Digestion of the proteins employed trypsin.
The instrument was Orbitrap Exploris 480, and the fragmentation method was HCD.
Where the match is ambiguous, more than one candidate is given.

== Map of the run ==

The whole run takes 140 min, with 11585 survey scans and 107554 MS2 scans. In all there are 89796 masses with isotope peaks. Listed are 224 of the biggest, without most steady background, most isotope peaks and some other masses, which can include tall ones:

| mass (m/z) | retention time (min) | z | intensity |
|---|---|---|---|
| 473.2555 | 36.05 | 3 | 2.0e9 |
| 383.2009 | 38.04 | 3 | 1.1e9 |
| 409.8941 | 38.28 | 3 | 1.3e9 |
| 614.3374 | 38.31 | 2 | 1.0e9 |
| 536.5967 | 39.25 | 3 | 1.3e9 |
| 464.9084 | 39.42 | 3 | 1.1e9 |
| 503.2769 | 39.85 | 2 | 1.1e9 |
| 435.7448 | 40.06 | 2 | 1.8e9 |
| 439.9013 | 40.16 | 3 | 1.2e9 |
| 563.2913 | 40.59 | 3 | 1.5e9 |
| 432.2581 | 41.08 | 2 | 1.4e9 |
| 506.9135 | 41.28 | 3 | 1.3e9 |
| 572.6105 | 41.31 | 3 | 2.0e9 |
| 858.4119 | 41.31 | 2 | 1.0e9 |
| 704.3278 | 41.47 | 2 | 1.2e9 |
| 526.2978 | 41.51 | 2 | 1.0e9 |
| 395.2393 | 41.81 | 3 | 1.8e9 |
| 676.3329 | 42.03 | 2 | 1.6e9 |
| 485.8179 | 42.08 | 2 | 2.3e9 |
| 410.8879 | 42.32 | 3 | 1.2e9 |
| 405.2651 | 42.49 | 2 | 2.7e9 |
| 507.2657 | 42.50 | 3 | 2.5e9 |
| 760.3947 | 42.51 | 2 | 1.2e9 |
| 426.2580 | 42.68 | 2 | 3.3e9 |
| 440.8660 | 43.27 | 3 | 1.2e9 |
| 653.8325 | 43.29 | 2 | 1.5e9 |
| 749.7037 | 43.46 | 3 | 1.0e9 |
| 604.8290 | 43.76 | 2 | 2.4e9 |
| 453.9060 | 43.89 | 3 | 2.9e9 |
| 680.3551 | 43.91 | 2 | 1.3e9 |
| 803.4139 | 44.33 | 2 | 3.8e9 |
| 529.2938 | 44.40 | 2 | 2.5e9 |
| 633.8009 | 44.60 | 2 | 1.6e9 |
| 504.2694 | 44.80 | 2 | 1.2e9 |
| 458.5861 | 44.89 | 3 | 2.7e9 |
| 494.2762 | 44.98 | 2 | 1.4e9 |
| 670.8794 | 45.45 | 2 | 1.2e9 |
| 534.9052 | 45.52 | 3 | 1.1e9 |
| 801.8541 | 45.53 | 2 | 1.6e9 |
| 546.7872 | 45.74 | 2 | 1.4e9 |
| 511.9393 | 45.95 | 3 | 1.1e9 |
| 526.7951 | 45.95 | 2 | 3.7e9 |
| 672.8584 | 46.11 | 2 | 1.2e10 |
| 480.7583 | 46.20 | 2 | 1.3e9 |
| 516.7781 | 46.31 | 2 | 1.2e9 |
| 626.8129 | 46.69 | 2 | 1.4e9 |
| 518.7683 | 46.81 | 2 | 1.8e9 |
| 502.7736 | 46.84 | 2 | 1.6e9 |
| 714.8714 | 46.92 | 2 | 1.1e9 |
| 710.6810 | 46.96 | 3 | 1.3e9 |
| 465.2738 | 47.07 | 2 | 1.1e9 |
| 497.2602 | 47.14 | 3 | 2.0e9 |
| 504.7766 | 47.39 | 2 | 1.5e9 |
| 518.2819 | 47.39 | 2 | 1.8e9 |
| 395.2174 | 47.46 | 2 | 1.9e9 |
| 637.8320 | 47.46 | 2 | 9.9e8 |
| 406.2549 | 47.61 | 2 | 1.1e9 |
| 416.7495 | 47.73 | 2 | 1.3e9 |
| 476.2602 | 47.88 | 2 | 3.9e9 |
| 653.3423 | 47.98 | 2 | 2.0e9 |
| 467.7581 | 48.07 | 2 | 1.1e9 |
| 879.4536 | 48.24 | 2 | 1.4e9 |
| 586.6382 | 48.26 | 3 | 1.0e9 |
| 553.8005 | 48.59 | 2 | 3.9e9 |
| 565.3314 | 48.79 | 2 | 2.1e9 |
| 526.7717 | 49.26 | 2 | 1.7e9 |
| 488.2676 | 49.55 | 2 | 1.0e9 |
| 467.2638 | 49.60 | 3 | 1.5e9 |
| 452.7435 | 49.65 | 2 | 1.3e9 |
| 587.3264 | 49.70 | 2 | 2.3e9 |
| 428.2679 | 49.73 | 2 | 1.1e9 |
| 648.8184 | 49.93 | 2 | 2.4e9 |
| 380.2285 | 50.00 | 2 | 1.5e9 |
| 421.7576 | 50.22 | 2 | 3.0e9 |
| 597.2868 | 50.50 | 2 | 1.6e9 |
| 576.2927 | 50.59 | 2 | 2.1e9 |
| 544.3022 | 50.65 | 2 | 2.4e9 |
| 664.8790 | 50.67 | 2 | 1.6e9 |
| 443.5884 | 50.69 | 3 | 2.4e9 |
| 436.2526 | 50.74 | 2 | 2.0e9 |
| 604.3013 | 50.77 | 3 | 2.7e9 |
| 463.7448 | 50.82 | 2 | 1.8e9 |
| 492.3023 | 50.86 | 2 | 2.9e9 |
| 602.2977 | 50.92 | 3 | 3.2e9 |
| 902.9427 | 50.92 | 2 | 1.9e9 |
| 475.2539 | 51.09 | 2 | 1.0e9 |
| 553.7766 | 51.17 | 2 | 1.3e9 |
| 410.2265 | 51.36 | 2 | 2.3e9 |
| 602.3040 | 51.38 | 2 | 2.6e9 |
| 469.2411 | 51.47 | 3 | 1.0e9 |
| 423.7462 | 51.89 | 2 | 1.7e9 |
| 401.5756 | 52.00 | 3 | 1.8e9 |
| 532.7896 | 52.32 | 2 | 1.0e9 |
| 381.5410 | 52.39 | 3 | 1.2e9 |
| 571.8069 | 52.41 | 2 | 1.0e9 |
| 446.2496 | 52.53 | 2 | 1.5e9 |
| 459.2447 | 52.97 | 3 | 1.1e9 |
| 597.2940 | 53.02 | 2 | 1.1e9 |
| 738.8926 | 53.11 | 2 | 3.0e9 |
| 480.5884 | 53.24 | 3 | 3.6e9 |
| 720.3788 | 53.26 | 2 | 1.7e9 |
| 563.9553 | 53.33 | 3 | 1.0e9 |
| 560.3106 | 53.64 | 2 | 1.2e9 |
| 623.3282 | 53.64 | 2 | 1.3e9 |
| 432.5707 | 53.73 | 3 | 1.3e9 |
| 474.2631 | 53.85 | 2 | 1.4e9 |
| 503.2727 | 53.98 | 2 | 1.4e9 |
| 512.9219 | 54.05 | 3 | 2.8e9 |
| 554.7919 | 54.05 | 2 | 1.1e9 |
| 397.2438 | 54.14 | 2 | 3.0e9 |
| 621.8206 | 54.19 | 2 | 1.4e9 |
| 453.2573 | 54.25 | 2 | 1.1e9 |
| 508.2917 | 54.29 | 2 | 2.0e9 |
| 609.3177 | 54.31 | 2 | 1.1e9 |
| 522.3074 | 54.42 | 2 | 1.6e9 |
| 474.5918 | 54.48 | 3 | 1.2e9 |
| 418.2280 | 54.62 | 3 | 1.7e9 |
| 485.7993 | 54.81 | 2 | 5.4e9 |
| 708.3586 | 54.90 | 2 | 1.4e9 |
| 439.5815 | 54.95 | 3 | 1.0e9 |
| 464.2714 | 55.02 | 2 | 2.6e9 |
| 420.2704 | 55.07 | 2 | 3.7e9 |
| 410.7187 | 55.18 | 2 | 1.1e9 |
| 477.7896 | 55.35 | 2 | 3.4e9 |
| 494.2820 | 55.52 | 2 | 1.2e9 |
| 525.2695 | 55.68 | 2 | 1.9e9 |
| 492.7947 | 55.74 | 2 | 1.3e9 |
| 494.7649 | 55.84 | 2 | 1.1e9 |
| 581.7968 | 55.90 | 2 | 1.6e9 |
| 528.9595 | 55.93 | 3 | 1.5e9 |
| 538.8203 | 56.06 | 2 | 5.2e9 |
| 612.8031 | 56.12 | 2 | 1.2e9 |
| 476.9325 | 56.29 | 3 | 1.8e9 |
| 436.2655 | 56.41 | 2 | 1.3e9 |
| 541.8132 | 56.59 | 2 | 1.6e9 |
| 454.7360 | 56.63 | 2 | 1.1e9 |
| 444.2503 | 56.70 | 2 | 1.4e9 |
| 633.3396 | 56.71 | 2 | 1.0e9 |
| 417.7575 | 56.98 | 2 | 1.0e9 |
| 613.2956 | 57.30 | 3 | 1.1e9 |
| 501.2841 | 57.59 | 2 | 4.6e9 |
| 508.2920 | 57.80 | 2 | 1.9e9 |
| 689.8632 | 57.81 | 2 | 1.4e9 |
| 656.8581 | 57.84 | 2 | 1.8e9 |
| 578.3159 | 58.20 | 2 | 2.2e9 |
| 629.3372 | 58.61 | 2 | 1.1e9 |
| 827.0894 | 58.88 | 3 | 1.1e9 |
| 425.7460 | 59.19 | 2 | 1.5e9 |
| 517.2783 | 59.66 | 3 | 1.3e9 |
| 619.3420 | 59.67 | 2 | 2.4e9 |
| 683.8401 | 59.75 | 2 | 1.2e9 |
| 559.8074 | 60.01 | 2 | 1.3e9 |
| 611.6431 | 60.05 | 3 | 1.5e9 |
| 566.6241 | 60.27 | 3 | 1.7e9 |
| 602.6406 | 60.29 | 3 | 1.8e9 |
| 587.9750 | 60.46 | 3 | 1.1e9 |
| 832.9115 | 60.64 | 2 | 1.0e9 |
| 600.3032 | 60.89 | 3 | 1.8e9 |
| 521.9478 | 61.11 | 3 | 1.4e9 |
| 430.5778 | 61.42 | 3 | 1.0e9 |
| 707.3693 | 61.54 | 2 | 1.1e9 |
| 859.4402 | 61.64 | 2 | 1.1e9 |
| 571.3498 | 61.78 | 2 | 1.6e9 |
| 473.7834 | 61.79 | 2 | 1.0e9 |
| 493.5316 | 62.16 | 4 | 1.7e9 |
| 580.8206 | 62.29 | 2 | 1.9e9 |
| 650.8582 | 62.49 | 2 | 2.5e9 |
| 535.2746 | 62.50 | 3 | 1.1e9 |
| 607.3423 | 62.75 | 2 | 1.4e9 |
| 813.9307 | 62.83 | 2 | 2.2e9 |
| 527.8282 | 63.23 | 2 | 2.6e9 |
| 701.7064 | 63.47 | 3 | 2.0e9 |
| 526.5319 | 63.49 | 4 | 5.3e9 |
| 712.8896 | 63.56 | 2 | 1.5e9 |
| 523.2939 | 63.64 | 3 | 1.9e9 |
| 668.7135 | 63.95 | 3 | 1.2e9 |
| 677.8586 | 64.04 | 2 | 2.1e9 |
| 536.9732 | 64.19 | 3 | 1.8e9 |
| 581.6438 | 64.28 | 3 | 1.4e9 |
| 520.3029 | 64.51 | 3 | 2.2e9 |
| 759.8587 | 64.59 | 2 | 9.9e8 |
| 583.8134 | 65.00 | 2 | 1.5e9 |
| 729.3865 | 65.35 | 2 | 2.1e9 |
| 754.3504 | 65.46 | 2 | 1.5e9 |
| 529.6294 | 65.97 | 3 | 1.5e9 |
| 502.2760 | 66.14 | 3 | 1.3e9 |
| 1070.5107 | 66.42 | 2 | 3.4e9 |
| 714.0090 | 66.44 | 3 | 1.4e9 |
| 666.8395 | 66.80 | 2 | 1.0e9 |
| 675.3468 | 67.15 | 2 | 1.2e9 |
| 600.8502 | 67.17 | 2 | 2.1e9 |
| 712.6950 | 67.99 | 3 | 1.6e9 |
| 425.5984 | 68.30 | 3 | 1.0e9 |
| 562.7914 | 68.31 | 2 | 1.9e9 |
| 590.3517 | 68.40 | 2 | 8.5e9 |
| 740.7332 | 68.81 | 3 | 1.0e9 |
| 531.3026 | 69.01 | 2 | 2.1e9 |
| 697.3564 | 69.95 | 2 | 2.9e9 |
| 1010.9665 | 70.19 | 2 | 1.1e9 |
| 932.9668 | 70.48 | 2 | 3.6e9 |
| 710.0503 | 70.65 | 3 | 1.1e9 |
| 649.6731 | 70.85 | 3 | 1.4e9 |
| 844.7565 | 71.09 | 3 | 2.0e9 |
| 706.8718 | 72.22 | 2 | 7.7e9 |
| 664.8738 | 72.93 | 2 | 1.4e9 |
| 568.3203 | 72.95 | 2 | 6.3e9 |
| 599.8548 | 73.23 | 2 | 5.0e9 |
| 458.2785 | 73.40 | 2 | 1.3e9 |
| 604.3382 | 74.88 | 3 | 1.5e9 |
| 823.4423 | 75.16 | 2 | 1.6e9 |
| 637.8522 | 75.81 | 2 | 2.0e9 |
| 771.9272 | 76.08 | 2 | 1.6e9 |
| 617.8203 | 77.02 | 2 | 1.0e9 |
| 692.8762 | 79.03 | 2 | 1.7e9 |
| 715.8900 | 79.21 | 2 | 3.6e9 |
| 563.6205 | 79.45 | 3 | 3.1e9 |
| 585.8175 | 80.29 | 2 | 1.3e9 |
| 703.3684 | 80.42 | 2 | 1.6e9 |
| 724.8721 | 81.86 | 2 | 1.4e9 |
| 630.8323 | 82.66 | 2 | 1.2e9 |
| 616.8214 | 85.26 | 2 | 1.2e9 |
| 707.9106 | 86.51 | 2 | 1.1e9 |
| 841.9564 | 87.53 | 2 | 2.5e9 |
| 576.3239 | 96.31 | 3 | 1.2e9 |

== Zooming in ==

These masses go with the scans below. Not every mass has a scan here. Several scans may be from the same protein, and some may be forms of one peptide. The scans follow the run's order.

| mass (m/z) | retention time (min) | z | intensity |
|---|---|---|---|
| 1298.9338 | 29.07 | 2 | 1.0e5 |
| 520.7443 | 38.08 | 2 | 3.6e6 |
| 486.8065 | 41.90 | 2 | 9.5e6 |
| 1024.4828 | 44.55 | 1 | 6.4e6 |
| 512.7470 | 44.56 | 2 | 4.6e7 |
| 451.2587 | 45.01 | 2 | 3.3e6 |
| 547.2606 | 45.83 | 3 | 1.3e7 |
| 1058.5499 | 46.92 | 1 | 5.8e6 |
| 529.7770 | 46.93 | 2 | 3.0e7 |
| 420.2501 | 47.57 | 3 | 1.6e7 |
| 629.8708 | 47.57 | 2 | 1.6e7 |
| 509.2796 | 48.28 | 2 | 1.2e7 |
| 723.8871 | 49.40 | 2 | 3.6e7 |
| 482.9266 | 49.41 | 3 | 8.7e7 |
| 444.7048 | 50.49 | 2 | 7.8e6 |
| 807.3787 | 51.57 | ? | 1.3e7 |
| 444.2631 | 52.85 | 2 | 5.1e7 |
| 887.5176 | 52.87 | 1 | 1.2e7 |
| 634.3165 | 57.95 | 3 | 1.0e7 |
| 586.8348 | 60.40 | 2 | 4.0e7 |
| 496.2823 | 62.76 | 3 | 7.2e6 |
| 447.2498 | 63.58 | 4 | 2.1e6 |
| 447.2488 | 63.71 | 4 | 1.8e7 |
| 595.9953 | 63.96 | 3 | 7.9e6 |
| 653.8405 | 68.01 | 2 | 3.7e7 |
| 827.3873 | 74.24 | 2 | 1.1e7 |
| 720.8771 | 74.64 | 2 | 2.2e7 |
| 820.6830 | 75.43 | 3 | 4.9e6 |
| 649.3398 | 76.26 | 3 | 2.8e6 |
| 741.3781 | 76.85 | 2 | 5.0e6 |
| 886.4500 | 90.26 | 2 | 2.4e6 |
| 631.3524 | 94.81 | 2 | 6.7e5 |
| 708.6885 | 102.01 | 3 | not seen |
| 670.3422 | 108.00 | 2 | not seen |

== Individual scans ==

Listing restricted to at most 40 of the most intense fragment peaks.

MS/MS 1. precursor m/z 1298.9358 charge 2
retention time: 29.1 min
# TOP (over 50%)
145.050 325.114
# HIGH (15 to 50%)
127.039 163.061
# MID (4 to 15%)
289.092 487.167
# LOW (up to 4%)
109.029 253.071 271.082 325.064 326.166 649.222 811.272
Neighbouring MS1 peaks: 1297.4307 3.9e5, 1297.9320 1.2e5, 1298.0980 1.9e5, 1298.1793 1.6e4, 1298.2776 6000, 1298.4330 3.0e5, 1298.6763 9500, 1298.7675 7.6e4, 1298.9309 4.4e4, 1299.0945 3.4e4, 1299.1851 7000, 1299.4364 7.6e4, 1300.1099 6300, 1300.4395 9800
Ions assigned: no ion series assigned
Candidate sequences: unknown

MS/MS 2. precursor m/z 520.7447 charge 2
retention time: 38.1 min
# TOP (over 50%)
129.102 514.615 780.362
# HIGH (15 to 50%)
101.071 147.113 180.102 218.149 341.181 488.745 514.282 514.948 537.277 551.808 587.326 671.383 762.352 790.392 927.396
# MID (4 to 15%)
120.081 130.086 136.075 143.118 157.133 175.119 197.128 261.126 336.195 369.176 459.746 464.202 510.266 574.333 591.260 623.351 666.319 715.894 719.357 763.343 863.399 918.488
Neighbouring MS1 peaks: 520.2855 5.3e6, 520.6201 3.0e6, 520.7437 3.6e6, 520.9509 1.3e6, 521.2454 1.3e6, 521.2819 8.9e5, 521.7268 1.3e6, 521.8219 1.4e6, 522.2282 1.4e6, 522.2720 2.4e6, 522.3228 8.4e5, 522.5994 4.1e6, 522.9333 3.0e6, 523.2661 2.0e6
Ions assigned:
* 175.119 = y(1) +R
* 537.277 = y(4) +SQF
* 666.319 = y(5) +E
* 780.362 = y(6) +N
* 927.396 = y(7) +M[+15.9949]
* 464.202 = y(7)^2+
* 261.126 = b(2) +IM[+15.9949]
* 762.352 = y(6)-H2O
* 763.343 = y(6)-NH3
* 863.399 = y(7)-CH4SO
* 197.128 = b(2)-CH4SO
* 488.745 = precursor-CH4SO^2+
* 101.071 = imm Q
* 120.081 = imm F
Candidate sequences:
  IM[+15.9949]NESQFR - 99%
Source protein: Porin subfamily protein (BILFYP9_04922, A0A6N2XJH4, Bacteroides intestinalis)
Apparently also in the isolation window: QSGLAALKAKDEEAK [z=3] - y(1) 147.113, y(2) 218.149, y(5) 591.260, y(6) 719.357, y(7) 790.392, y(8) 918.488

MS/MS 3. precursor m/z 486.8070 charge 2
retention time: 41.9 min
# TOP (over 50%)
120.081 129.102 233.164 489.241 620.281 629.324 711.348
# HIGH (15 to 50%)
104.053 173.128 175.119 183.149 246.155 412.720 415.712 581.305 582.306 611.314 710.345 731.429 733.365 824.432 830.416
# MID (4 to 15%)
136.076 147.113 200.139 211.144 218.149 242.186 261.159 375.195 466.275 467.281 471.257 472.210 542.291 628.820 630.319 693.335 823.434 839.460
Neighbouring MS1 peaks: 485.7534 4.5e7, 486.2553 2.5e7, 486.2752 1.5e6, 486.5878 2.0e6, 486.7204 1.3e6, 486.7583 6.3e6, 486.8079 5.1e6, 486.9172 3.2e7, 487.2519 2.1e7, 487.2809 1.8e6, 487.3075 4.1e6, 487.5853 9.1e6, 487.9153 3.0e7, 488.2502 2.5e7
Ions assigned:
* 147.113 = y(1) +K
* 218.149 = y(2) +A
* 731.429 = y(7)
* 242.186 = b(2) +LK
* 129.102 = y(1)-H2O
Candidate sequences:
  LKTIIADAK - 80%
  LKILAESAK - 5%
Source protein: Transcription elongation factor GreA (greA, A0A3E4IQD4, Bacteroides intestinalis), if the peptide is right
Apparently also in the isolation window: AKAEAASPLMNEAR [z=3] - y(1) 175.119, b(2) 200.139, y(2) 246.155, y(3) 375.195, b(5) 471.257, y(4) 489.241, b(6) 542.291, y(5) 620.281, b(7) 629.324, y(6) 733.365, y(7) 830.416, b(9) 839.460

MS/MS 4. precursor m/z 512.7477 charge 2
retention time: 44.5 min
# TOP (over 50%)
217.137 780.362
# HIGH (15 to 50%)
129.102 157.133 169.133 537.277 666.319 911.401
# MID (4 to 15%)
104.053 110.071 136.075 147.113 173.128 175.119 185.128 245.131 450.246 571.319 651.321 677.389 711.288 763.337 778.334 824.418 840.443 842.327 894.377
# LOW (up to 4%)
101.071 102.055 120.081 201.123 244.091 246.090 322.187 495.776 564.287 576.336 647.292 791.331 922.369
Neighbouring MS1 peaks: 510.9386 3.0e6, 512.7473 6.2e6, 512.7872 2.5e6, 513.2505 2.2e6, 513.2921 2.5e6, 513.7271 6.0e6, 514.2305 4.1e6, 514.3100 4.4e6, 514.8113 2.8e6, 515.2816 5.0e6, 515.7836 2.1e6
Against scan 2, this peptide measures about 15.99 Da lighter. Recurring here: scan 2's y(1), y(4), y(5) and y(6). Shifted by that mass: that scan's b(2) to 245.131, y(7) to 911.401.
Ions assigned:
* 175.119 = y(1) +R
* 322.187 = y(2) +F
* 450.246 = y(3) +Q
* 537.277 = y(4) +S
* 666.319 = y(5) +E
* 780.362 = y(6) +N
* 911.401 = y(7) +M
* 245.131 = b(2) +IM
* 763.337 = y(6)-NH3
* 894.377 = y(7)-NH3
* 217.137 = a(2)
* 244.091 = internal-NE
* 246.090 = internal-MN
* 101.071 = imm Q
* 102.055 = imm E
* 104.053 = imm M
* 120.081 = imm F
Candidate sequences:
  IMNESQFR - 99%
Source protein: Porin subfamily protein (BILFYP9_04922, A0A6N2XJH4, Bacteroides intestinalis)

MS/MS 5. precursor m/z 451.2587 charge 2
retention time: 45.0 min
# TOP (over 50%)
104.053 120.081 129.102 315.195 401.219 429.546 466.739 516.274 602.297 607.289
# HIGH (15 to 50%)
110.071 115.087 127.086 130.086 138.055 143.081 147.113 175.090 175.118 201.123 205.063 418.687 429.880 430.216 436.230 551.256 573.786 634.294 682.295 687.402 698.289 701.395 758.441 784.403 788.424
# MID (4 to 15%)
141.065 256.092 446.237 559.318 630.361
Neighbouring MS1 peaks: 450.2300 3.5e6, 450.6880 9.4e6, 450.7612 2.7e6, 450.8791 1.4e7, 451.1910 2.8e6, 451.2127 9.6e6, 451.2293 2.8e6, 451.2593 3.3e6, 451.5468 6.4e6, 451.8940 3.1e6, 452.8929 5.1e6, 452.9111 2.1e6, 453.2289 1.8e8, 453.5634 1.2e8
Ions assigned:
* 175.118 = y(1) +R
* 446.237 = y(4) +AEA
* 559.318 = y(5) +I
* 630.361 = y(6) +A
* 701.395 = y(7) +A
* 788.424 = y(8) +S
* 201.123 = b(2) +IS
Candidate sequences:
  ISAAIAEAR - 90%
Source protein: Transcription elongation factor GreA (greA, A0A3E4IQD4, Bacteroides intestinalis)

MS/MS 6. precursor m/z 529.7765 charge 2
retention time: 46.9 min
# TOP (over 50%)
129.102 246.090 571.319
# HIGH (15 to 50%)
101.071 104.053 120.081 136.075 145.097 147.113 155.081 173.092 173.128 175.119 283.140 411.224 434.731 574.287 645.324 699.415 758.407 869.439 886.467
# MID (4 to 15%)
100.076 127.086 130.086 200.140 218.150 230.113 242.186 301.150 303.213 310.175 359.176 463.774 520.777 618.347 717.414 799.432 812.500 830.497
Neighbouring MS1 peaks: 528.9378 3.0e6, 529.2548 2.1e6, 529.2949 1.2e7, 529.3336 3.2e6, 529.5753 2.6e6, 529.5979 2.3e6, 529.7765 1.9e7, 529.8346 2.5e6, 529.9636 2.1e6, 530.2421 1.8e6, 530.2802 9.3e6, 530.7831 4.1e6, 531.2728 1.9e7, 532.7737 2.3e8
Ions assigned:
* 147.113 = y(1) +K
* 310.175 = y(2) +Y
* 411.224 = y(3) +T
* 574.287 = y(4) +Y
* 645.324 = y(5) +A
* 758.407 = y(6) +L
* 886.467 = y(7) +Q
* 173.092 = b(2) +AT
* 301.150 = b(3) +Q
* 129.102 = y(1)-H2O
* 130.086 = y(1)-NH3
* 869.439 = y(7)-NH3
* 434.731 = y(7)-H2O^2+
* 155.081 = b(2)-H2O
* 283.140 = b(3)-H2O
* 145.097 = a(2)
* 520.777 = precursor-H2O^2+
* 230.113 = internal-TQ
* 101.071 = imm Q
* 136.075 = imm Y
Candidate sequences:
  ATQLAYTYK - 99%
Source protein: Porin subfamily protein (BILFYP9_04922, A0A6N2XJH4, Bacteroides intestinalis)
Apparently also in the isolation window: MNIKPLADR [z=2] - y(1) 175.119, b(2) 246.090, b(3) 359.176, y(5) 571.319, y(6) 699.415, y(7) 812.500

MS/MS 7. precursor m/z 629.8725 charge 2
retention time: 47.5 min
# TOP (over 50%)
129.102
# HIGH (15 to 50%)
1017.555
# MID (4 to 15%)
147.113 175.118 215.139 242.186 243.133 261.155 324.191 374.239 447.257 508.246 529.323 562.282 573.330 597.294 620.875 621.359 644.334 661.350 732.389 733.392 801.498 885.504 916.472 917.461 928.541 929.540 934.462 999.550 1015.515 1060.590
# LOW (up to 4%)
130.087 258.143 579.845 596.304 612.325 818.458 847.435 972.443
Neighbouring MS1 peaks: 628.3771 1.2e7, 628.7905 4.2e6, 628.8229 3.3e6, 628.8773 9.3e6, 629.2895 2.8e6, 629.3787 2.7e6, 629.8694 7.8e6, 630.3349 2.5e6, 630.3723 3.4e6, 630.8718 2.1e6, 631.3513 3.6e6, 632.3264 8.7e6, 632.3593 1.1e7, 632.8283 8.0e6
Ions assigned:
* 147.113 = y(1) +K
* 261.155 = y(2) +N
* 374.239 = y(3) +L
* 1017.555 = y(9)
* 573.330 = y(10)^2+ +K
* 242.186 = b(2) +LK
* 885.504 = b(8)
* 129.102 = y(1)-H2O
* 130.087 = y(1)-NH3
* 999.550 = y(9)-H2O
* 621.359 = precursor-NH3^2+
Candidate sequences:
  LKTDSVQILNK - 99%
Source protein: Transcription elongation factor GreA (greA, A0A3E4IQD4, Bacteroides intestinalis)

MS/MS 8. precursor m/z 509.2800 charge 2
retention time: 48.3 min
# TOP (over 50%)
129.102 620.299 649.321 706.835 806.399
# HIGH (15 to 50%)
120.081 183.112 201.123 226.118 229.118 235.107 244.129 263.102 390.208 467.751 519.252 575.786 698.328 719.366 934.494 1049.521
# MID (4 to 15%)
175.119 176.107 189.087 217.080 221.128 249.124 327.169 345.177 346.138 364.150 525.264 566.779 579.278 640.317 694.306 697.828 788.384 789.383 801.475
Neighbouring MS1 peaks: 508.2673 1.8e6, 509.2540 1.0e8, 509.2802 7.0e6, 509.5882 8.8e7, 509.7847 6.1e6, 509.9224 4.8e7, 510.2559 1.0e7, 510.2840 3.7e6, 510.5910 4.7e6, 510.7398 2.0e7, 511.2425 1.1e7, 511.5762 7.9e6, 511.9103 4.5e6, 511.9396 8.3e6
Ions assigned:
* 801.475 = y(7)
* 217.080 = b(2) +TD
* 129.102 = y(1)-H2O
* 244.129 = y(2)-NH3
* 189.087 = a(2)
Candidate sequences:
  TDSVQILNK - 60%
Source protein: Transcription elongation factor GreA (greA, A0A3E4IQD4, Bacteroides intestinalis), if the peptide is right
Apparently also in the isolation window: IDFTDKSVTENTR [z=3] - y(1) 175.119, b(2) 229.118, y(3) 390.208, y(4) 519.252, y(5) 620.299, y(6) 719.366, y(7) 806.399, y(8) 934.494, y(9) 1049.521

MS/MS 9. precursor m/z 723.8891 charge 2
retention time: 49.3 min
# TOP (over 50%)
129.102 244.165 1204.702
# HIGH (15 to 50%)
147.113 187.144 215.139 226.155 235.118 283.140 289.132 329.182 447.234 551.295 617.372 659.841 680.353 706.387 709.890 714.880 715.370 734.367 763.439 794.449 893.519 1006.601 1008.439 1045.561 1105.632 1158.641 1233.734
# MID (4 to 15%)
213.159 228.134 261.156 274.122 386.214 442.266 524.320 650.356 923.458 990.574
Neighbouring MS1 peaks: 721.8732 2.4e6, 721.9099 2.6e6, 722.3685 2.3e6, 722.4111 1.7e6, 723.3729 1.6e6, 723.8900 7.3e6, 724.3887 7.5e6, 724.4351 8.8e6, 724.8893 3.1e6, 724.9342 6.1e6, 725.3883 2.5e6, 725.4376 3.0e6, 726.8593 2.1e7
Ions assigned:
* 386.214 = y(4)
* 734.367 = y(7) +PHN
* 1008.439 = y(9) +C[+57.0215]N
* 213.159 = b(2) +VL
* 714.880 = precursor-H2O^2+
* 715.370 = precursor-NH3^2+
Candidate sequences:
  VLILC[+57.0215]NPHNPGGR - 75%
  KFLLDYYIM[+15.9949]PK - 5%
Source protein: cysteine-S-conjugate beta-lyase (DWZ95_11325, A0A415N8M8, Bacteroides intestinalis), if the peptide is right
Apparently also in the isolation window: TINILVHKDAVPK [z=2] - y(1) 147.113, b(2) 215.139, y(2) 244.165, b(3) 329.182, b(4) 442.266, y(7) 794.449, y(8) 893.519, y(9) 1006.601, b(10) 1105.632, b(11) 1204.702, y(11) 1233.734

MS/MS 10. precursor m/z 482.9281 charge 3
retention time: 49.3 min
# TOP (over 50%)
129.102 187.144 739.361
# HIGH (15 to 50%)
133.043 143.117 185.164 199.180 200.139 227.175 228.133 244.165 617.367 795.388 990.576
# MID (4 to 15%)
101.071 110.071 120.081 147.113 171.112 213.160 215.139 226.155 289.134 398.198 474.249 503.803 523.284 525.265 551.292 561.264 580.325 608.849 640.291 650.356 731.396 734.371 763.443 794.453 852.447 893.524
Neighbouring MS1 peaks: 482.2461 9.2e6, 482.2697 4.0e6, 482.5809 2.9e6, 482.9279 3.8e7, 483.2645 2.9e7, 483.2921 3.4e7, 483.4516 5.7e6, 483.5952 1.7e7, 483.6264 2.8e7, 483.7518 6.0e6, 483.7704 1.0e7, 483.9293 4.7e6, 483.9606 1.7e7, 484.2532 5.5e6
Ions assigned:
* 734.371 = y(7)
* 561.264 = y(10)^2+ +LC[+57.0215]N
* 213.160 = b(2) +VL
* 185.164 = a(2)
* 110.071 = imm H
* 133.043 = imm C(cam)
Candidate sequences:
  VLILC[+57.0215]NPHNPGGR - 90%
Source protein: cysteine-S-conjugate beta-lyase (DWZ95_11325, A0A415N8M8, Bacteroides intestinalis)

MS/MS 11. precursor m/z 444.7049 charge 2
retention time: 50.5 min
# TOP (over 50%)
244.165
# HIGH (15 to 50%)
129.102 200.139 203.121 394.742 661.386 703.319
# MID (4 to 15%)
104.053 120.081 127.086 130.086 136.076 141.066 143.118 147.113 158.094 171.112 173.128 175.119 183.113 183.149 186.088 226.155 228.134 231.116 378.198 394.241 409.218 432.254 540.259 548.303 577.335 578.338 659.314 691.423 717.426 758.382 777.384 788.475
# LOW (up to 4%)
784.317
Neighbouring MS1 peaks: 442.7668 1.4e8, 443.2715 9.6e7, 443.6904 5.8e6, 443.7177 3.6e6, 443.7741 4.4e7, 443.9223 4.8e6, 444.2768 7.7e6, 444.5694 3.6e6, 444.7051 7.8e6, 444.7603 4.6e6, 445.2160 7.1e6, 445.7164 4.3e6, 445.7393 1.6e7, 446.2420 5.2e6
Ions assigned:
* 175.119 = y(1) +R
* 409.218 = y(3) +SF
* 540.259 = y(4) +M
* 703.319 = y(5) +Y
* 186.088 = b(2) +NA
* 158.094 = a(2)
* 104.053 = imm M
* 120.081 = imm F
* 136.076 = imm Y
Candidate sequences:
  NAYMSFR - 98%
Source protein: Porin subfamily protein (BILFYP9_04922, A0A6N2XJH4, Bacteroides intestinalis)

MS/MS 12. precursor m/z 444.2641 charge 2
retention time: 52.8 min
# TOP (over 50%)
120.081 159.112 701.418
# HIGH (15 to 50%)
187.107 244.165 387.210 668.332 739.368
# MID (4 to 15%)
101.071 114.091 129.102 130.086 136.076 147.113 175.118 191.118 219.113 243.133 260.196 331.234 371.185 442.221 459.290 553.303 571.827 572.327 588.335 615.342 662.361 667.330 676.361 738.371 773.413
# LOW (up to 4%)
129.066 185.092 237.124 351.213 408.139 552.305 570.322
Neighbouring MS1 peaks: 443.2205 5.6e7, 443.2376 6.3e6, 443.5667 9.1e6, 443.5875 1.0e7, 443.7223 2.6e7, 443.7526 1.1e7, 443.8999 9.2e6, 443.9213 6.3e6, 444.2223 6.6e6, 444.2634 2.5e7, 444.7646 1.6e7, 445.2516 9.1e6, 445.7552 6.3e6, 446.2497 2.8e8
Ions assigned:
* 147.113 = y(1) +K
* 260.196 = y(2) +L
* 331.234 = y(3) +A
* 459.290 = y(4) +Q
* 588.335 = y(5) +E
* 701.418 = y(6) +L
* 351.213 = y(6)^2+
* 187.107 = b(2) +SV
* 129.102 = y(1)-H2O
* 130.086 = y(1)-NH3
* 570.322 = y(5)-H2O
* 159.112 = a(2)
* 243.133 = internal-LE
* 101.071 = imm Q
Candidate sequences:
  SVLEQALK - 99%
Source protein: cysteine-S-conjugate beta-lyase (DWZ95_11325, A0A415N8M8, Bacteroides intestinalis)

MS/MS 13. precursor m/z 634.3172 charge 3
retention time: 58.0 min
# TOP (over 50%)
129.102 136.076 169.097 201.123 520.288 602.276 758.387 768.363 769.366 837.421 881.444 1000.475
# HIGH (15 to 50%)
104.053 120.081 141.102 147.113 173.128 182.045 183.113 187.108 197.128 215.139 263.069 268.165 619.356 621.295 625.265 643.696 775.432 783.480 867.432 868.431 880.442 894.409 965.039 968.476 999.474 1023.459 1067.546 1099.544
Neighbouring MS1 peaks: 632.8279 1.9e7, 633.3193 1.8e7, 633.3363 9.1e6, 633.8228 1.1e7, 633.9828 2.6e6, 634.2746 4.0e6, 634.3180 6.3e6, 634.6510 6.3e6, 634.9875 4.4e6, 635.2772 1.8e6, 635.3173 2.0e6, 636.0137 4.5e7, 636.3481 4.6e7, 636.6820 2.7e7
Ions assigned:
* 147.113 = y(1) +K
* 129.102 = y(1)-H2O
* 187.108 = y(2)-NH3
* 104.053 = imm M
* 136.076 = imm Y
Candidate sequences:
  MTYTIVSESEANLKEGK picked at isotope +1 - 45%
Source protein: Transcription elongation factor GreA (greA, A0A3E4IQD4, Bacteroides intestinalis), if the peptide is right

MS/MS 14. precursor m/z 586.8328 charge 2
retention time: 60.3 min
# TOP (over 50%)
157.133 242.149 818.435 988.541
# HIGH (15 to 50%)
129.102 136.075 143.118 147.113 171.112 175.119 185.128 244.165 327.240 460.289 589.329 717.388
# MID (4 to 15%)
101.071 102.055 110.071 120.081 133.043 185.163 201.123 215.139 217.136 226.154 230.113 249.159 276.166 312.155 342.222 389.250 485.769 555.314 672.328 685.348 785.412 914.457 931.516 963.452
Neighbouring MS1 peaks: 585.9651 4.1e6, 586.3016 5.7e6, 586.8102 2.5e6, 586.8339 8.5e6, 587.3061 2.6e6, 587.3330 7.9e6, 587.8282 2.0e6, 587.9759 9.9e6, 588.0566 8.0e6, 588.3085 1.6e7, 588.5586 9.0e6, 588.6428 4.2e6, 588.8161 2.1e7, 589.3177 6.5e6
Ions assigned:
* 175.119 = y(1) +R
* 276.166 = y(2) +T
* 389.250 = y(3) +L
* 460.289 = y(4) +A
* 589.329 = y(5) +E
* 717.388 = y(6) +Q
* 818.435 = y(7) +T
* 931.516 = y(8) +L
* 988.541 = y(9) +G
* 185.128 = b(2) +AL
* 242.149 = b(3) +G
* 485.769 = y(9)-H2O^2+
* 157.133 = a(2)
* 143.118 = internal-LG-CO
* 171.112 = internal-LG
* 215.139 = internal-LT
* 230.113 = internal-TQ
* 101.071 = imm Q
* 102.055 = imm E
Candidate sequences:
  ALGLTQEALTR - 99%
Source protein: cysteine-S-conjugate beta-lyase (DWZ95_11325, A0A415N8M8, Bacteroides intestinalis)

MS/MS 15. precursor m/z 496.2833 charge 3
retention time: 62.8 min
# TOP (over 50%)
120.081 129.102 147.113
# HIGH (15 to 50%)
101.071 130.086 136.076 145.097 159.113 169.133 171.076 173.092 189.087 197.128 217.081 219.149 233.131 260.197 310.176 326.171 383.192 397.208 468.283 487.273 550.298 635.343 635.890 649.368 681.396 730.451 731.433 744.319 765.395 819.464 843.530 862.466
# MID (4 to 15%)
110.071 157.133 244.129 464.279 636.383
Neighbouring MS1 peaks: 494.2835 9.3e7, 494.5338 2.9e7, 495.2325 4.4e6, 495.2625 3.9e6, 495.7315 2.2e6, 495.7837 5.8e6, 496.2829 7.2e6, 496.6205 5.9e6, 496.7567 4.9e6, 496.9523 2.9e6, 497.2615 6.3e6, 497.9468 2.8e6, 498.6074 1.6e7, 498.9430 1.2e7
Ions assigned:
* 147.113 = y(1) +K
* 260.197 = y(2) +L
* 730.451 = y(6)
* 843.530 = y(7) +L
* 635.890 = y(11)^2+
* 217.081 = b(2) +TD
* 129.102 = y(1)-H2O
* 130.086 = y(1)-NH3
* 189.087 = a(2)
* 101.071 = imm Q
Candidate sequences:
  TDSVQILNKVELK - 90%
Source protein: Transcription elongation factor GreA (greA, A0A3E4IQD4, Bacteroides intestinalis)

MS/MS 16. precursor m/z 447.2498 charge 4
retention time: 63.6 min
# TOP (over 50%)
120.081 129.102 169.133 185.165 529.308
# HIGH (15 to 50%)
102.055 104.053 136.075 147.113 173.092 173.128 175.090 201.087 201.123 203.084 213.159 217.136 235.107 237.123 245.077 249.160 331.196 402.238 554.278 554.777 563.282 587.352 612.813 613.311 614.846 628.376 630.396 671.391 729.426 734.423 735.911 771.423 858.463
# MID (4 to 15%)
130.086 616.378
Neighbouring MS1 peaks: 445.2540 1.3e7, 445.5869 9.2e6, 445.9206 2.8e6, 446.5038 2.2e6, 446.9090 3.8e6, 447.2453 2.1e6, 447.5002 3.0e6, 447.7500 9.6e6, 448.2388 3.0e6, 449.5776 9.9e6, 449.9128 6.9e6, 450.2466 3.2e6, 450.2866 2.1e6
Ions assigned:
* 147.113 = y(1) +K
* 529.308 = y(4) +ERP
* 628.376 = y(5) +V
* 729.426 = y(6) +T
* 858.463 = y(7) +E
* 614.846 = y(10)^2+ +KEL
* 671.391 = y(11)^2+ +L
* 735.911 = y(12)^2+ +E
* 771.423 = y(13)^2+ +A
* 129.102 = y(1)-H2O
* 130.086 = y(1)-NH3
* 217.136 = a(2)
* 102.055 = imm E
* 104.053 = imm M
Candidate sequences:
  LMAELKELETVERPK - 99%
Source protein: Transcription elongation factor GreA (greA, A0A3E4IQD4, Bacteroides intestinalis)

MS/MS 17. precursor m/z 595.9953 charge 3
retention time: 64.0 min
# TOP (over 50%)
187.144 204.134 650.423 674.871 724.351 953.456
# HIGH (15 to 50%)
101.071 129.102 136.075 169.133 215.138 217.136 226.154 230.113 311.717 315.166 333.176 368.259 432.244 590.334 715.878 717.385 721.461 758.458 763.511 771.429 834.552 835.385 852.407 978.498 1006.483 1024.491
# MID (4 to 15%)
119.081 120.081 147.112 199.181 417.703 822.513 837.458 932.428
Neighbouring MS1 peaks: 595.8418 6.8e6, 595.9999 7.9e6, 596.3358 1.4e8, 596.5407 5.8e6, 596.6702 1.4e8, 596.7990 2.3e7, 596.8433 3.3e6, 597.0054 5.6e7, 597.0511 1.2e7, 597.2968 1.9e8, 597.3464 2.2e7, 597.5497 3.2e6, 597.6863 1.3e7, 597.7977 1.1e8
Ions assigned:
* 147.112 = y(1) +K
* 771.429 = y(13)^2+
* 129.102 = y(1)-H2O
* 226.154 = y(2)-H2O
* 217.136 = a(2)
Candidate sequences:
  LMAELKELETVERPK - 60%
Source protein: Transcription elongation factor GreA (greA, A0A3E4IQD4, Bacteroides intestinalis), if the peptide is right
Apparently also in the isolation window: LPKPTLIATQEYVEGK [z=3] - y(2) 204.134, y(3) 333.176, y(4) 432.244, b(6) 650.423, y(6) 724.351, b(7) 763.511, y(7) 852.407, y(8) 953.456, y(9) 1024.491

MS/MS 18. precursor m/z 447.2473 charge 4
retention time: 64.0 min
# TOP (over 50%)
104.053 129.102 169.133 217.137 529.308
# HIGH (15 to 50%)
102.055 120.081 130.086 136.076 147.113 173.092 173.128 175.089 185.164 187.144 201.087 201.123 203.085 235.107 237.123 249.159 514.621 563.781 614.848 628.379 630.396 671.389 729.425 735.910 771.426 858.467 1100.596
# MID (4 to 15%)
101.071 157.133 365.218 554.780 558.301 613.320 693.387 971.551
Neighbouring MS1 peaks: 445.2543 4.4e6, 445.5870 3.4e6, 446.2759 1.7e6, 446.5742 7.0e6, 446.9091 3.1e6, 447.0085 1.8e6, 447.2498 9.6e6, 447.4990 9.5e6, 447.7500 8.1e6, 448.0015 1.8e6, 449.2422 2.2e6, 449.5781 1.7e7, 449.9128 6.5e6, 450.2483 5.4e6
Same precursor as scan 16 and at about the same time. Recurring here: that scan's y(4), y(5), y(6), y(7), y(10)^2+, y(11)^2+, y(12)^2+ and y(13)^2+.
Ions assigned:
* 147.113 = y(1) +K
* 529.308 = y(4) +ERP
* 628.379 = y(5) +V
* 729.425 = y(6) +T
* 365.218 = y(6)^2+
* 858.467 = y(7) +E
* 971.551 = y(8) +L
* 1100.596 = y(9) +E
* 614.848 = y(10)^2+ +K
* 671.389 = y(11)^2+ +L
* 735.910 = y(12)^2+ +E
* 771.426 = y(13)^2+ +A
* 514.621 = y(13)^3+
* 558.301 = b(5)
* 129.102 = y(1)-H2O
* 130.086 = y(1)-NH3
* 217.137 = a(2)
* 173.092 = internal-AE-CO
* 173.128 = internal-TV-CO
* 175.089 = internal-MA-CO
* 201.087 = internal-AE
* 201.123 = internal-TV
* 203.085 = internal-MA
* 102.055 = imm E
* 104.053 = imm M
Candidate sequences:
  LMAELKELETVERPK - 99%
Source protein: Transcription elongation factor GreA (greA, A0A3E4IQD4, Bacteroides intestinalis)

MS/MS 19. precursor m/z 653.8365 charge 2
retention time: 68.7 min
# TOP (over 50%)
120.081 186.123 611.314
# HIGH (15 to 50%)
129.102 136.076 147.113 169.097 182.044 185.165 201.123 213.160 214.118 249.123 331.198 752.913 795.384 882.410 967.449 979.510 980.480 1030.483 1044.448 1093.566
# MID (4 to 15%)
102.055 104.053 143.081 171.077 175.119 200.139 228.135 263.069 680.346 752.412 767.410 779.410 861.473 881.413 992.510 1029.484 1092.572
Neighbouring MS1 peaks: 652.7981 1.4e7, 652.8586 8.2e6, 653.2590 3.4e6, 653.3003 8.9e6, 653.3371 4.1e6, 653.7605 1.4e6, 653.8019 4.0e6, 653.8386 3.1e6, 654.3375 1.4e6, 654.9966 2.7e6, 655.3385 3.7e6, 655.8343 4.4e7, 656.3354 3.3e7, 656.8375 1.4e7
Ions assigned:
* 147.113 = y(1) +K
* 331.198 = y(3) +PS
* 680.346 = y(6) +FMA
* 779.410 = y(7) +V
* 1093.566 = y(10) +NSL
* 143.081 = b(2) +AA
* 214.118 = b(3) +A
* 129.102 = y(1)-H2O
* 186.123 = a(3)
* 104.053 = imm M
* 120.081 = imm F
Candidate sequences:
  AAANSLVFMAPSK - 90%
Source protein: cysteine-S-conjugate beta-lyase (DWZ95_11325, A0A415N8M8, Bacteroides intestinalis)

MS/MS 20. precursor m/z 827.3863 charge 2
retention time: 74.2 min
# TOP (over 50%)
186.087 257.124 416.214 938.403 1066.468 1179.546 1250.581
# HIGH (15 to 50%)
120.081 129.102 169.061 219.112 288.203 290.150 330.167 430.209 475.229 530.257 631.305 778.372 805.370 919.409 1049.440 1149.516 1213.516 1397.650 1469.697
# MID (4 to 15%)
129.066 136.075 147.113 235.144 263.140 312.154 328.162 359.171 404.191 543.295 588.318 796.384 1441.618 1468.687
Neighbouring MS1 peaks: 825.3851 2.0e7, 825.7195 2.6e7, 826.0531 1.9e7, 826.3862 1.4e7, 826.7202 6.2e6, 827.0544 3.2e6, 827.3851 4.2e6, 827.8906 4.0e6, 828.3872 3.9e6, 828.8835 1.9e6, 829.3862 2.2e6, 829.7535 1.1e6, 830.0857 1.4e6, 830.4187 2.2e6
Ions assigned:
* 147.113 = y(1) +K
* 416.214 = y(4) +PGD
* 530.257 = y(5) +N
* 631.305 = y(6) +T
* 778.372 = y(7) +F
* 938.403 = y(8) +C[+57.0215]
* 1066.468 = y(9) +Q
* 1179.546 = y(10) +L
* 1250.581 = y(11) +A
* 1397.650 = y(12) +F
* 1468.687 = y(13) +A
* 186.087 = b(2) +GQ
* 257.124 = b(3) +A
* 404.191 = b(4) +F
* 475.229 = b(5) +A
* 588.318 = b(6) +L
* 129.102 = y(1)-H2O
* 1049.440 = y(9)-NH3
* 169.061 = b(2)-NH3
* 219.112 = internal-AF
* 290.150 = internal-AFA
* 120.081 = imm F
* 1469.697 = y(13) M+1
Candidate sequences:
  GQAFALQC[+57.0215]FTNPGDK - 99%
Source protein: cysteine-S-conjugate beta-lyase (DWZ95_11325, A0A415N8M8, Bacteroides intestinalis)

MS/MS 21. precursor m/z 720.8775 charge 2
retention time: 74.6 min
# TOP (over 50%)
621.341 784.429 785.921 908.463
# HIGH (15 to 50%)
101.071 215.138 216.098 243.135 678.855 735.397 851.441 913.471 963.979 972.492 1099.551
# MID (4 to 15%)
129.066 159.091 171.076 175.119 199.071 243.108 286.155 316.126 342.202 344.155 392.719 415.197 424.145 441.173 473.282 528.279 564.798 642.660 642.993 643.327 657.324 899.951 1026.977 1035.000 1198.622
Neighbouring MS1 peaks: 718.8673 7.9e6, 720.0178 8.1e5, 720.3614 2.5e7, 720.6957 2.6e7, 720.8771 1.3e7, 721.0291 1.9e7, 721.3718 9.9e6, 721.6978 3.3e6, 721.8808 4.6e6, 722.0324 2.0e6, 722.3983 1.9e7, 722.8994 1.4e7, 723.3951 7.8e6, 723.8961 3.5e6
Ions assigned:
* 175.119 = y(1) +R
* 784.429 = y(8)
* 392.719 = y(8)^2+
* 913.471 = y(9) +E
* 1099.551 = y(10) +W
* 1198.622 = y(11) +V
* 243.135 = b(2) +EI
* 342.202 = b(3) +V
* 528.279 = b(4) +W
* 657.324 = b(5) +E
* 215.138 = a(2)
* 415.197 = internal-VWE
* 159.091 = imm W
Candidate sequences:
  EIVWEPAGEGVVR - 90%
Source protein: Cupin domain-containing protein (DWZ32_10080, A0A3E4KV59, Bacteroides intestinalis)

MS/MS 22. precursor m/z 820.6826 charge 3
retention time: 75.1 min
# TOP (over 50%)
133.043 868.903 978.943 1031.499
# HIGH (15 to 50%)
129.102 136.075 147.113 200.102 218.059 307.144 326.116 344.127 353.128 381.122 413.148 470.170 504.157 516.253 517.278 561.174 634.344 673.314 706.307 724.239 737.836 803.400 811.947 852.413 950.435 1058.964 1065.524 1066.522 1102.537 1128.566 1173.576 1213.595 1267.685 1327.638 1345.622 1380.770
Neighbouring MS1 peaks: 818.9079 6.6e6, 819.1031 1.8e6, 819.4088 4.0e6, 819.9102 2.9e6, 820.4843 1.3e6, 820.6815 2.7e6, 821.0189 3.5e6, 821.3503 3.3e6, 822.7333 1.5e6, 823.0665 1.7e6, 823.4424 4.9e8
Ions assigned: no ion series assigned
Candidate sequences: unidentified

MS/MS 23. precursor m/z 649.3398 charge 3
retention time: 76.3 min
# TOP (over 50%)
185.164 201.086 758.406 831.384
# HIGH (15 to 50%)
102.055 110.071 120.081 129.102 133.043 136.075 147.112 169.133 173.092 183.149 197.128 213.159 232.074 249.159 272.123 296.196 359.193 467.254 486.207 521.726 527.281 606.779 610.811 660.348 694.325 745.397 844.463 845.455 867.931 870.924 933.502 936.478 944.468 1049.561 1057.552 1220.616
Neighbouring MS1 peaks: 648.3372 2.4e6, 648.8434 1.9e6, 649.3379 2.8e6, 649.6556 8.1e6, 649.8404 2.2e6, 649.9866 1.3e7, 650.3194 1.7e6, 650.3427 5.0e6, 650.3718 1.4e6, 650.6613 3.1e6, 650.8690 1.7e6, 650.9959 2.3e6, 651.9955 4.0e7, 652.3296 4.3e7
Ions assigned: no ion series assigned
Candidate sequences: not identified

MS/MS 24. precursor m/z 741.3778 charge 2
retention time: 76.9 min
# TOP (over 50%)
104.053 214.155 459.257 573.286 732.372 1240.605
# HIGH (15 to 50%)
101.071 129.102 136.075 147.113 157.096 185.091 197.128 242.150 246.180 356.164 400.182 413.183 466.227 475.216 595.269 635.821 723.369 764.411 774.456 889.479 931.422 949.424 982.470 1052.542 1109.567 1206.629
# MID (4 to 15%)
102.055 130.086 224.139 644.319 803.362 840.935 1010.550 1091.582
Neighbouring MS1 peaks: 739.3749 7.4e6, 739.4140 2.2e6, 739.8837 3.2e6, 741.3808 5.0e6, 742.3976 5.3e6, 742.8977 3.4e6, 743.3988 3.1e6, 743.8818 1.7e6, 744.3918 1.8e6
Ions assigned:
* 147.113 = y(1) +K
* 246.180 = y(2) +V
* 774.456 = y(7)
* 889.479 = y(8) +D
* 1052.542 = y(9) +Y
* 1109.567 = y(10) +G
* 1240.605 = y(11) +M
* 242.150 = b(2) +QI
* 129.102 = y(1)-H2O
* 130.086 = y(1)-NH3
* 224.139 = b(2)-H2O
* 356.164 = b(3)-NH3
* 413.183 = b(4)-NH3
* 101.071 = a(1)
* 214.155 = a(2)
* 732.372 = precursor-H2O^2+
* 400.182 = internal-DGQV
* 104.053 = imm M
* 136.075 = imm Y
Candidate sequences:
  QIMGYDGQVMLVK - 99%
Source protein: Cupin domain-containing protein (DWZ32_10080, A0A3E4KV59, Bacteroides intestinalis)

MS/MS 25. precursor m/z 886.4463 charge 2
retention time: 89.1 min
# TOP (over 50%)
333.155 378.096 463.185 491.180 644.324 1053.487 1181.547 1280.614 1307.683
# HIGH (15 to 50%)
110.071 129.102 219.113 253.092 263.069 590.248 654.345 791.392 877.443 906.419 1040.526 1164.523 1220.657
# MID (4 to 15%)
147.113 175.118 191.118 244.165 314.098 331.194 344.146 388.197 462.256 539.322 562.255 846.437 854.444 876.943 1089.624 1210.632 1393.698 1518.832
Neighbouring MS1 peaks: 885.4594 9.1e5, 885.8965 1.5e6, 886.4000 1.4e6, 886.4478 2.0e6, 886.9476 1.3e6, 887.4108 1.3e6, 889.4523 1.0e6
Ions assigned:
* 147.113 = y(1) +K
* 462.256 = y(4) +TVD
* 1040.526 = y(10)
* 1210.632 = y(12) +GL
* 1307.683 = y(13) +P
* 654.345 = y(13)^2+
* 219.113 = b(2) +AF
* 333.155 = b(3) +N
* 129.102 = y(1)-H2O
* 191.118 = a(2)
Candidate sequences:
  AFNMPGLGSSYAITVDK picked at isotope +1 - 90%
Source protein: cysteine-S-conjugate beta-lyase (DWZ95_11325, A0A415N8M8, Bacteroides intestinalis)

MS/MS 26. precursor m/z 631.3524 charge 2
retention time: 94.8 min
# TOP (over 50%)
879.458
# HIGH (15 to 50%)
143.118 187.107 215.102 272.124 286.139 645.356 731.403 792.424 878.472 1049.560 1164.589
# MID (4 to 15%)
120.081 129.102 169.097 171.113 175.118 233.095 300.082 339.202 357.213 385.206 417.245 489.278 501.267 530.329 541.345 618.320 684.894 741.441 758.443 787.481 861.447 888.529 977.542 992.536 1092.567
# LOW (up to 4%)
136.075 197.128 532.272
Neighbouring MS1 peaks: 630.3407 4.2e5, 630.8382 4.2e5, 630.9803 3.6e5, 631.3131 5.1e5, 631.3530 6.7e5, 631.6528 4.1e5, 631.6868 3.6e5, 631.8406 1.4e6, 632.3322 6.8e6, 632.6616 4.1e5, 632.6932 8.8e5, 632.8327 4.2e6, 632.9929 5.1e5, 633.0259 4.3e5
Ions assigned:
* 175.118 = y(1) +R
* 541.345 = y(5)
* 787.481 = y(7) +FV
* 888.529 = y(8) +T
* 233.095 = a(2)
* 120.081 = imm F
Candidate sequences:
  EMLTFVPGIVR - 90%
Source protein: cysteine-S-conjugate beta-lyase (DWZ95_11325, A0A415N8M8, Bacteroides intestinalis)
Apparently also in the isolation window: GIDVFLESLNR [z=2] - b(2) 171.113, b(3) 286.139, b(4) 385.206, y(4) 489.278, b(5) 532.272, y(5) 618.320, b(6) 645.356, y(6) 731.403, y(7) 878.472, y(8) 977.542, y(9) 1092.567

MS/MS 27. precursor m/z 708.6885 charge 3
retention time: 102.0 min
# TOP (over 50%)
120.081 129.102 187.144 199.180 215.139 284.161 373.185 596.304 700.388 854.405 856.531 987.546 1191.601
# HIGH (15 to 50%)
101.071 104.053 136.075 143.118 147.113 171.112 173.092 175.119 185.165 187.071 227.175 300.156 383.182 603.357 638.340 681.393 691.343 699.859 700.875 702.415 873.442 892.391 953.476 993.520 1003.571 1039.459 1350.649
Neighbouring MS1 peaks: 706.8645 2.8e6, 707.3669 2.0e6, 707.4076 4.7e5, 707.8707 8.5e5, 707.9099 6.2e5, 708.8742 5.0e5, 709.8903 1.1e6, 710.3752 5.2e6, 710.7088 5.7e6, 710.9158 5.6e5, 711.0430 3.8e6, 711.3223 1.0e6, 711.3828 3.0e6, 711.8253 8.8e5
Ions assigned: no ion series assigned
Candidate sequences: unknown

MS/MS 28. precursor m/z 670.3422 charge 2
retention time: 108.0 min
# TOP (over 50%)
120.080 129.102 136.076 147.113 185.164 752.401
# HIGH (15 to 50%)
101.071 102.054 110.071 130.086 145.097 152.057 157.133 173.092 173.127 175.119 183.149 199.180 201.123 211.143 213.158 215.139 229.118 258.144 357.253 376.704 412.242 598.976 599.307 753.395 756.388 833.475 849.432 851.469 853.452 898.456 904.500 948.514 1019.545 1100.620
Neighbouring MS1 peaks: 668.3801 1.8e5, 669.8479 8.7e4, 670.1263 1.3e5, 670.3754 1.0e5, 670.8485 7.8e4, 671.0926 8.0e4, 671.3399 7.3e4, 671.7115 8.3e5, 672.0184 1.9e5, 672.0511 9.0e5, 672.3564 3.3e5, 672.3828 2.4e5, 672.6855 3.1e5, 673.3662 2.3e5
Ions assigned: no ion series assigned
Candidate sequences: no reliable match

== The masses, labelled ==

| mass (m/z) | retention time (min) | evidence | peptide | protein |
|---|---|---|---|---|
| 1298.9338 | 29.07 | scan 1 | unlabelled | - |
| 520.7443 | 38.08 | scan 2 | IM[+15.9949]NESQFR | Porin subfamily protein (A0A6N2XJH4) |
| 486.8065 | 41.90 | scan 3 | LKTIIADAK (uncertain) | greA, if the peptide is right |
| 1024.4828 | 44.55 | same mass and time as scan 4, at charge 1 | IMNESQFR | Porin subfamily protein (A0A6N2XJH4) |
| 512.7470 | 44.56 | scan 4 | IMNESQFR | Porin subfamily protein (A0A6N2XJH4) |
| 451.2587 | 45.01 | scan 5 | ISAAIAEAR | greA |
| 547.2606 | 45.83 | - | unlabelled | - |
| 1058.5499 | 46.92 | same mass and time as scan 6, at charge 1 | ATQLAYTYK | Porin subfamily protein (A0A6N2XJH4) |
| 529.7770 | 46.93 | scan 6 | ATQLAYTYK | Porin subfamily protein (A0A6N2XJH4) |
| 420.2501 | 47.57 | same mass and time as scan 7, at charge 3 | LKTDSVQILNK | greA |
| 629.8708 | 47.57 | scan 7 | LKTDSVQILNK | greA |
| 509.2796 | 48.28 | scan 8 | TDSVQILNK (uncertain) | greA, if the peptide is right |
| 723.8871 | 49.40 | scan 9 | VLILC[+57.0215]NPHNPGGR (uncertain) | cysteine-S-conjugate beta-lyase (A0A415N8M8), if the peptide is right |
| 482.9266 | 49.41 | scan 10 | VLILC[+57.0215]NPHNPGGR | cysteine-S-conjugate beta-lyase (A0A415N8M8) |
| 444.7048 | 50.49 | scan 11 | NAYMSFR | Porin subfamily protein (A0A6N2XJH4) |
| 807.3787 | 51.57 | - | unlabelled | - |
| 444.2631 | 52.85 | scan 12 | SVLEQALK | cysteine-S-conjugate beta-lyase (A0A415N8M8) |
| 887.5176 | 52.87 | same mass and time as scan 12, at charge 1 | SVLEQALK | cysteine-S-conjugate beta-lyase (A0A415N8M8) |
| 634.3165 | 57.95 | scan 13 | MTYTIVSESEANLKEGK picked at isotope +1 (only a guess) | greA, if the peptide is right |
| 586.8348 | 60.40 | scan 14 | ALGLTQEALTR | cysteine-S-conjugate beta-lyase (A0A415N8M8) |
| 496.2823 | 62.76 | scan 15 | TDSVQILNKVELK | greA |
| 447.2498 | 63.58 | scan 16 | LMAELKELETVERPK | greA |
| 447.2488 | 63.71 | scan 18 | LMAELKELETVERPK | greA |
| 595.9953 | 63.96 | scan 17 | LMAELKELETVERPK (uncertain) | greA, if the peptide is right |
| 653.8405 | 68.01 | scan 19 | AAANSLVFMAPSK | cysteine-S-conjugate beta-lyase (A0A415N8M8) |
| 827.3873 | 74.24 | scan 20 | GQAFALQC[+57.0215]FTNPGDK | cysteine-S-conjugate beta-lyase (A0A415N8M8) |
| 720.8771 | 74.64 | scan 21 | EIVWEPAGEGVVR | Cupin domain-containing protein (A0A3E4KV59) |
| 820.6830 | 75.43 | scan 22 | unlabelled | - |
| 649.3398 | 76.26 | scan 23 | unlabelled | - |
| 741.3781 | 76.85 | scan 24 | QIMGYDGQVMLVK | Cupin domain-containing protein (A0A3E4KV59) |
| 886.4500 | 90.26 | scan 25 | AFNMPGLGSSYAITVDK picked at isotope +1 | cysteine-S-conjugate beta-lyase (A0A415N8M8) |
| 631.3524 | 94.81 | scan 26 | EMLTFVPGIVR | cysteine-S-conjugate beta-lyase (A0A415N8M8) |
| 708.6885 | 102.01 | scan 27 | unlabelled | - |
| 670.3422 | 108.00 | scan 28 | unlabelled | - |

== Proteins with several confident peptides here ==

- Scans 2, 4, 6 and 11: 3 peptides of Porin subfamily protein (BILFYP9_04922, A0A6N2XJH4, Bacteroides intestinalis). These scans cover residues 52-59, 160-166 and 200-208 of its 426 residues.
- Scans 5, 7, 15, 16 and 18: 4 peptides of Transcription elongation factor GreA (greA, A0A3E4IQD4, Bacteroides intestinalis). These scans cover residues 12-35 and 78-92 of its 154 residues. Scans 3, 8, 13 and 17 may belong here too.
- Scans 10, 12, 14, 19, 20, 25 and 26: 7 peptides of cysteine-S-conjugate beta-lyase (DWZ95_11325, A0A415N8M8, Bacteroides intestinalis). These scans cover residues 88-113, 163-175, 222-251, 330-340 and 373-380 of its 388 residues. Scan 9 may belong here too.
- Scans 21 and 24: 2 peptides of Cupin domain-containing protein (DWZ32_10080, A0A3E4KV59, Bacteroides intestinalis). These scans cover residues 14-39 of its 115 residues.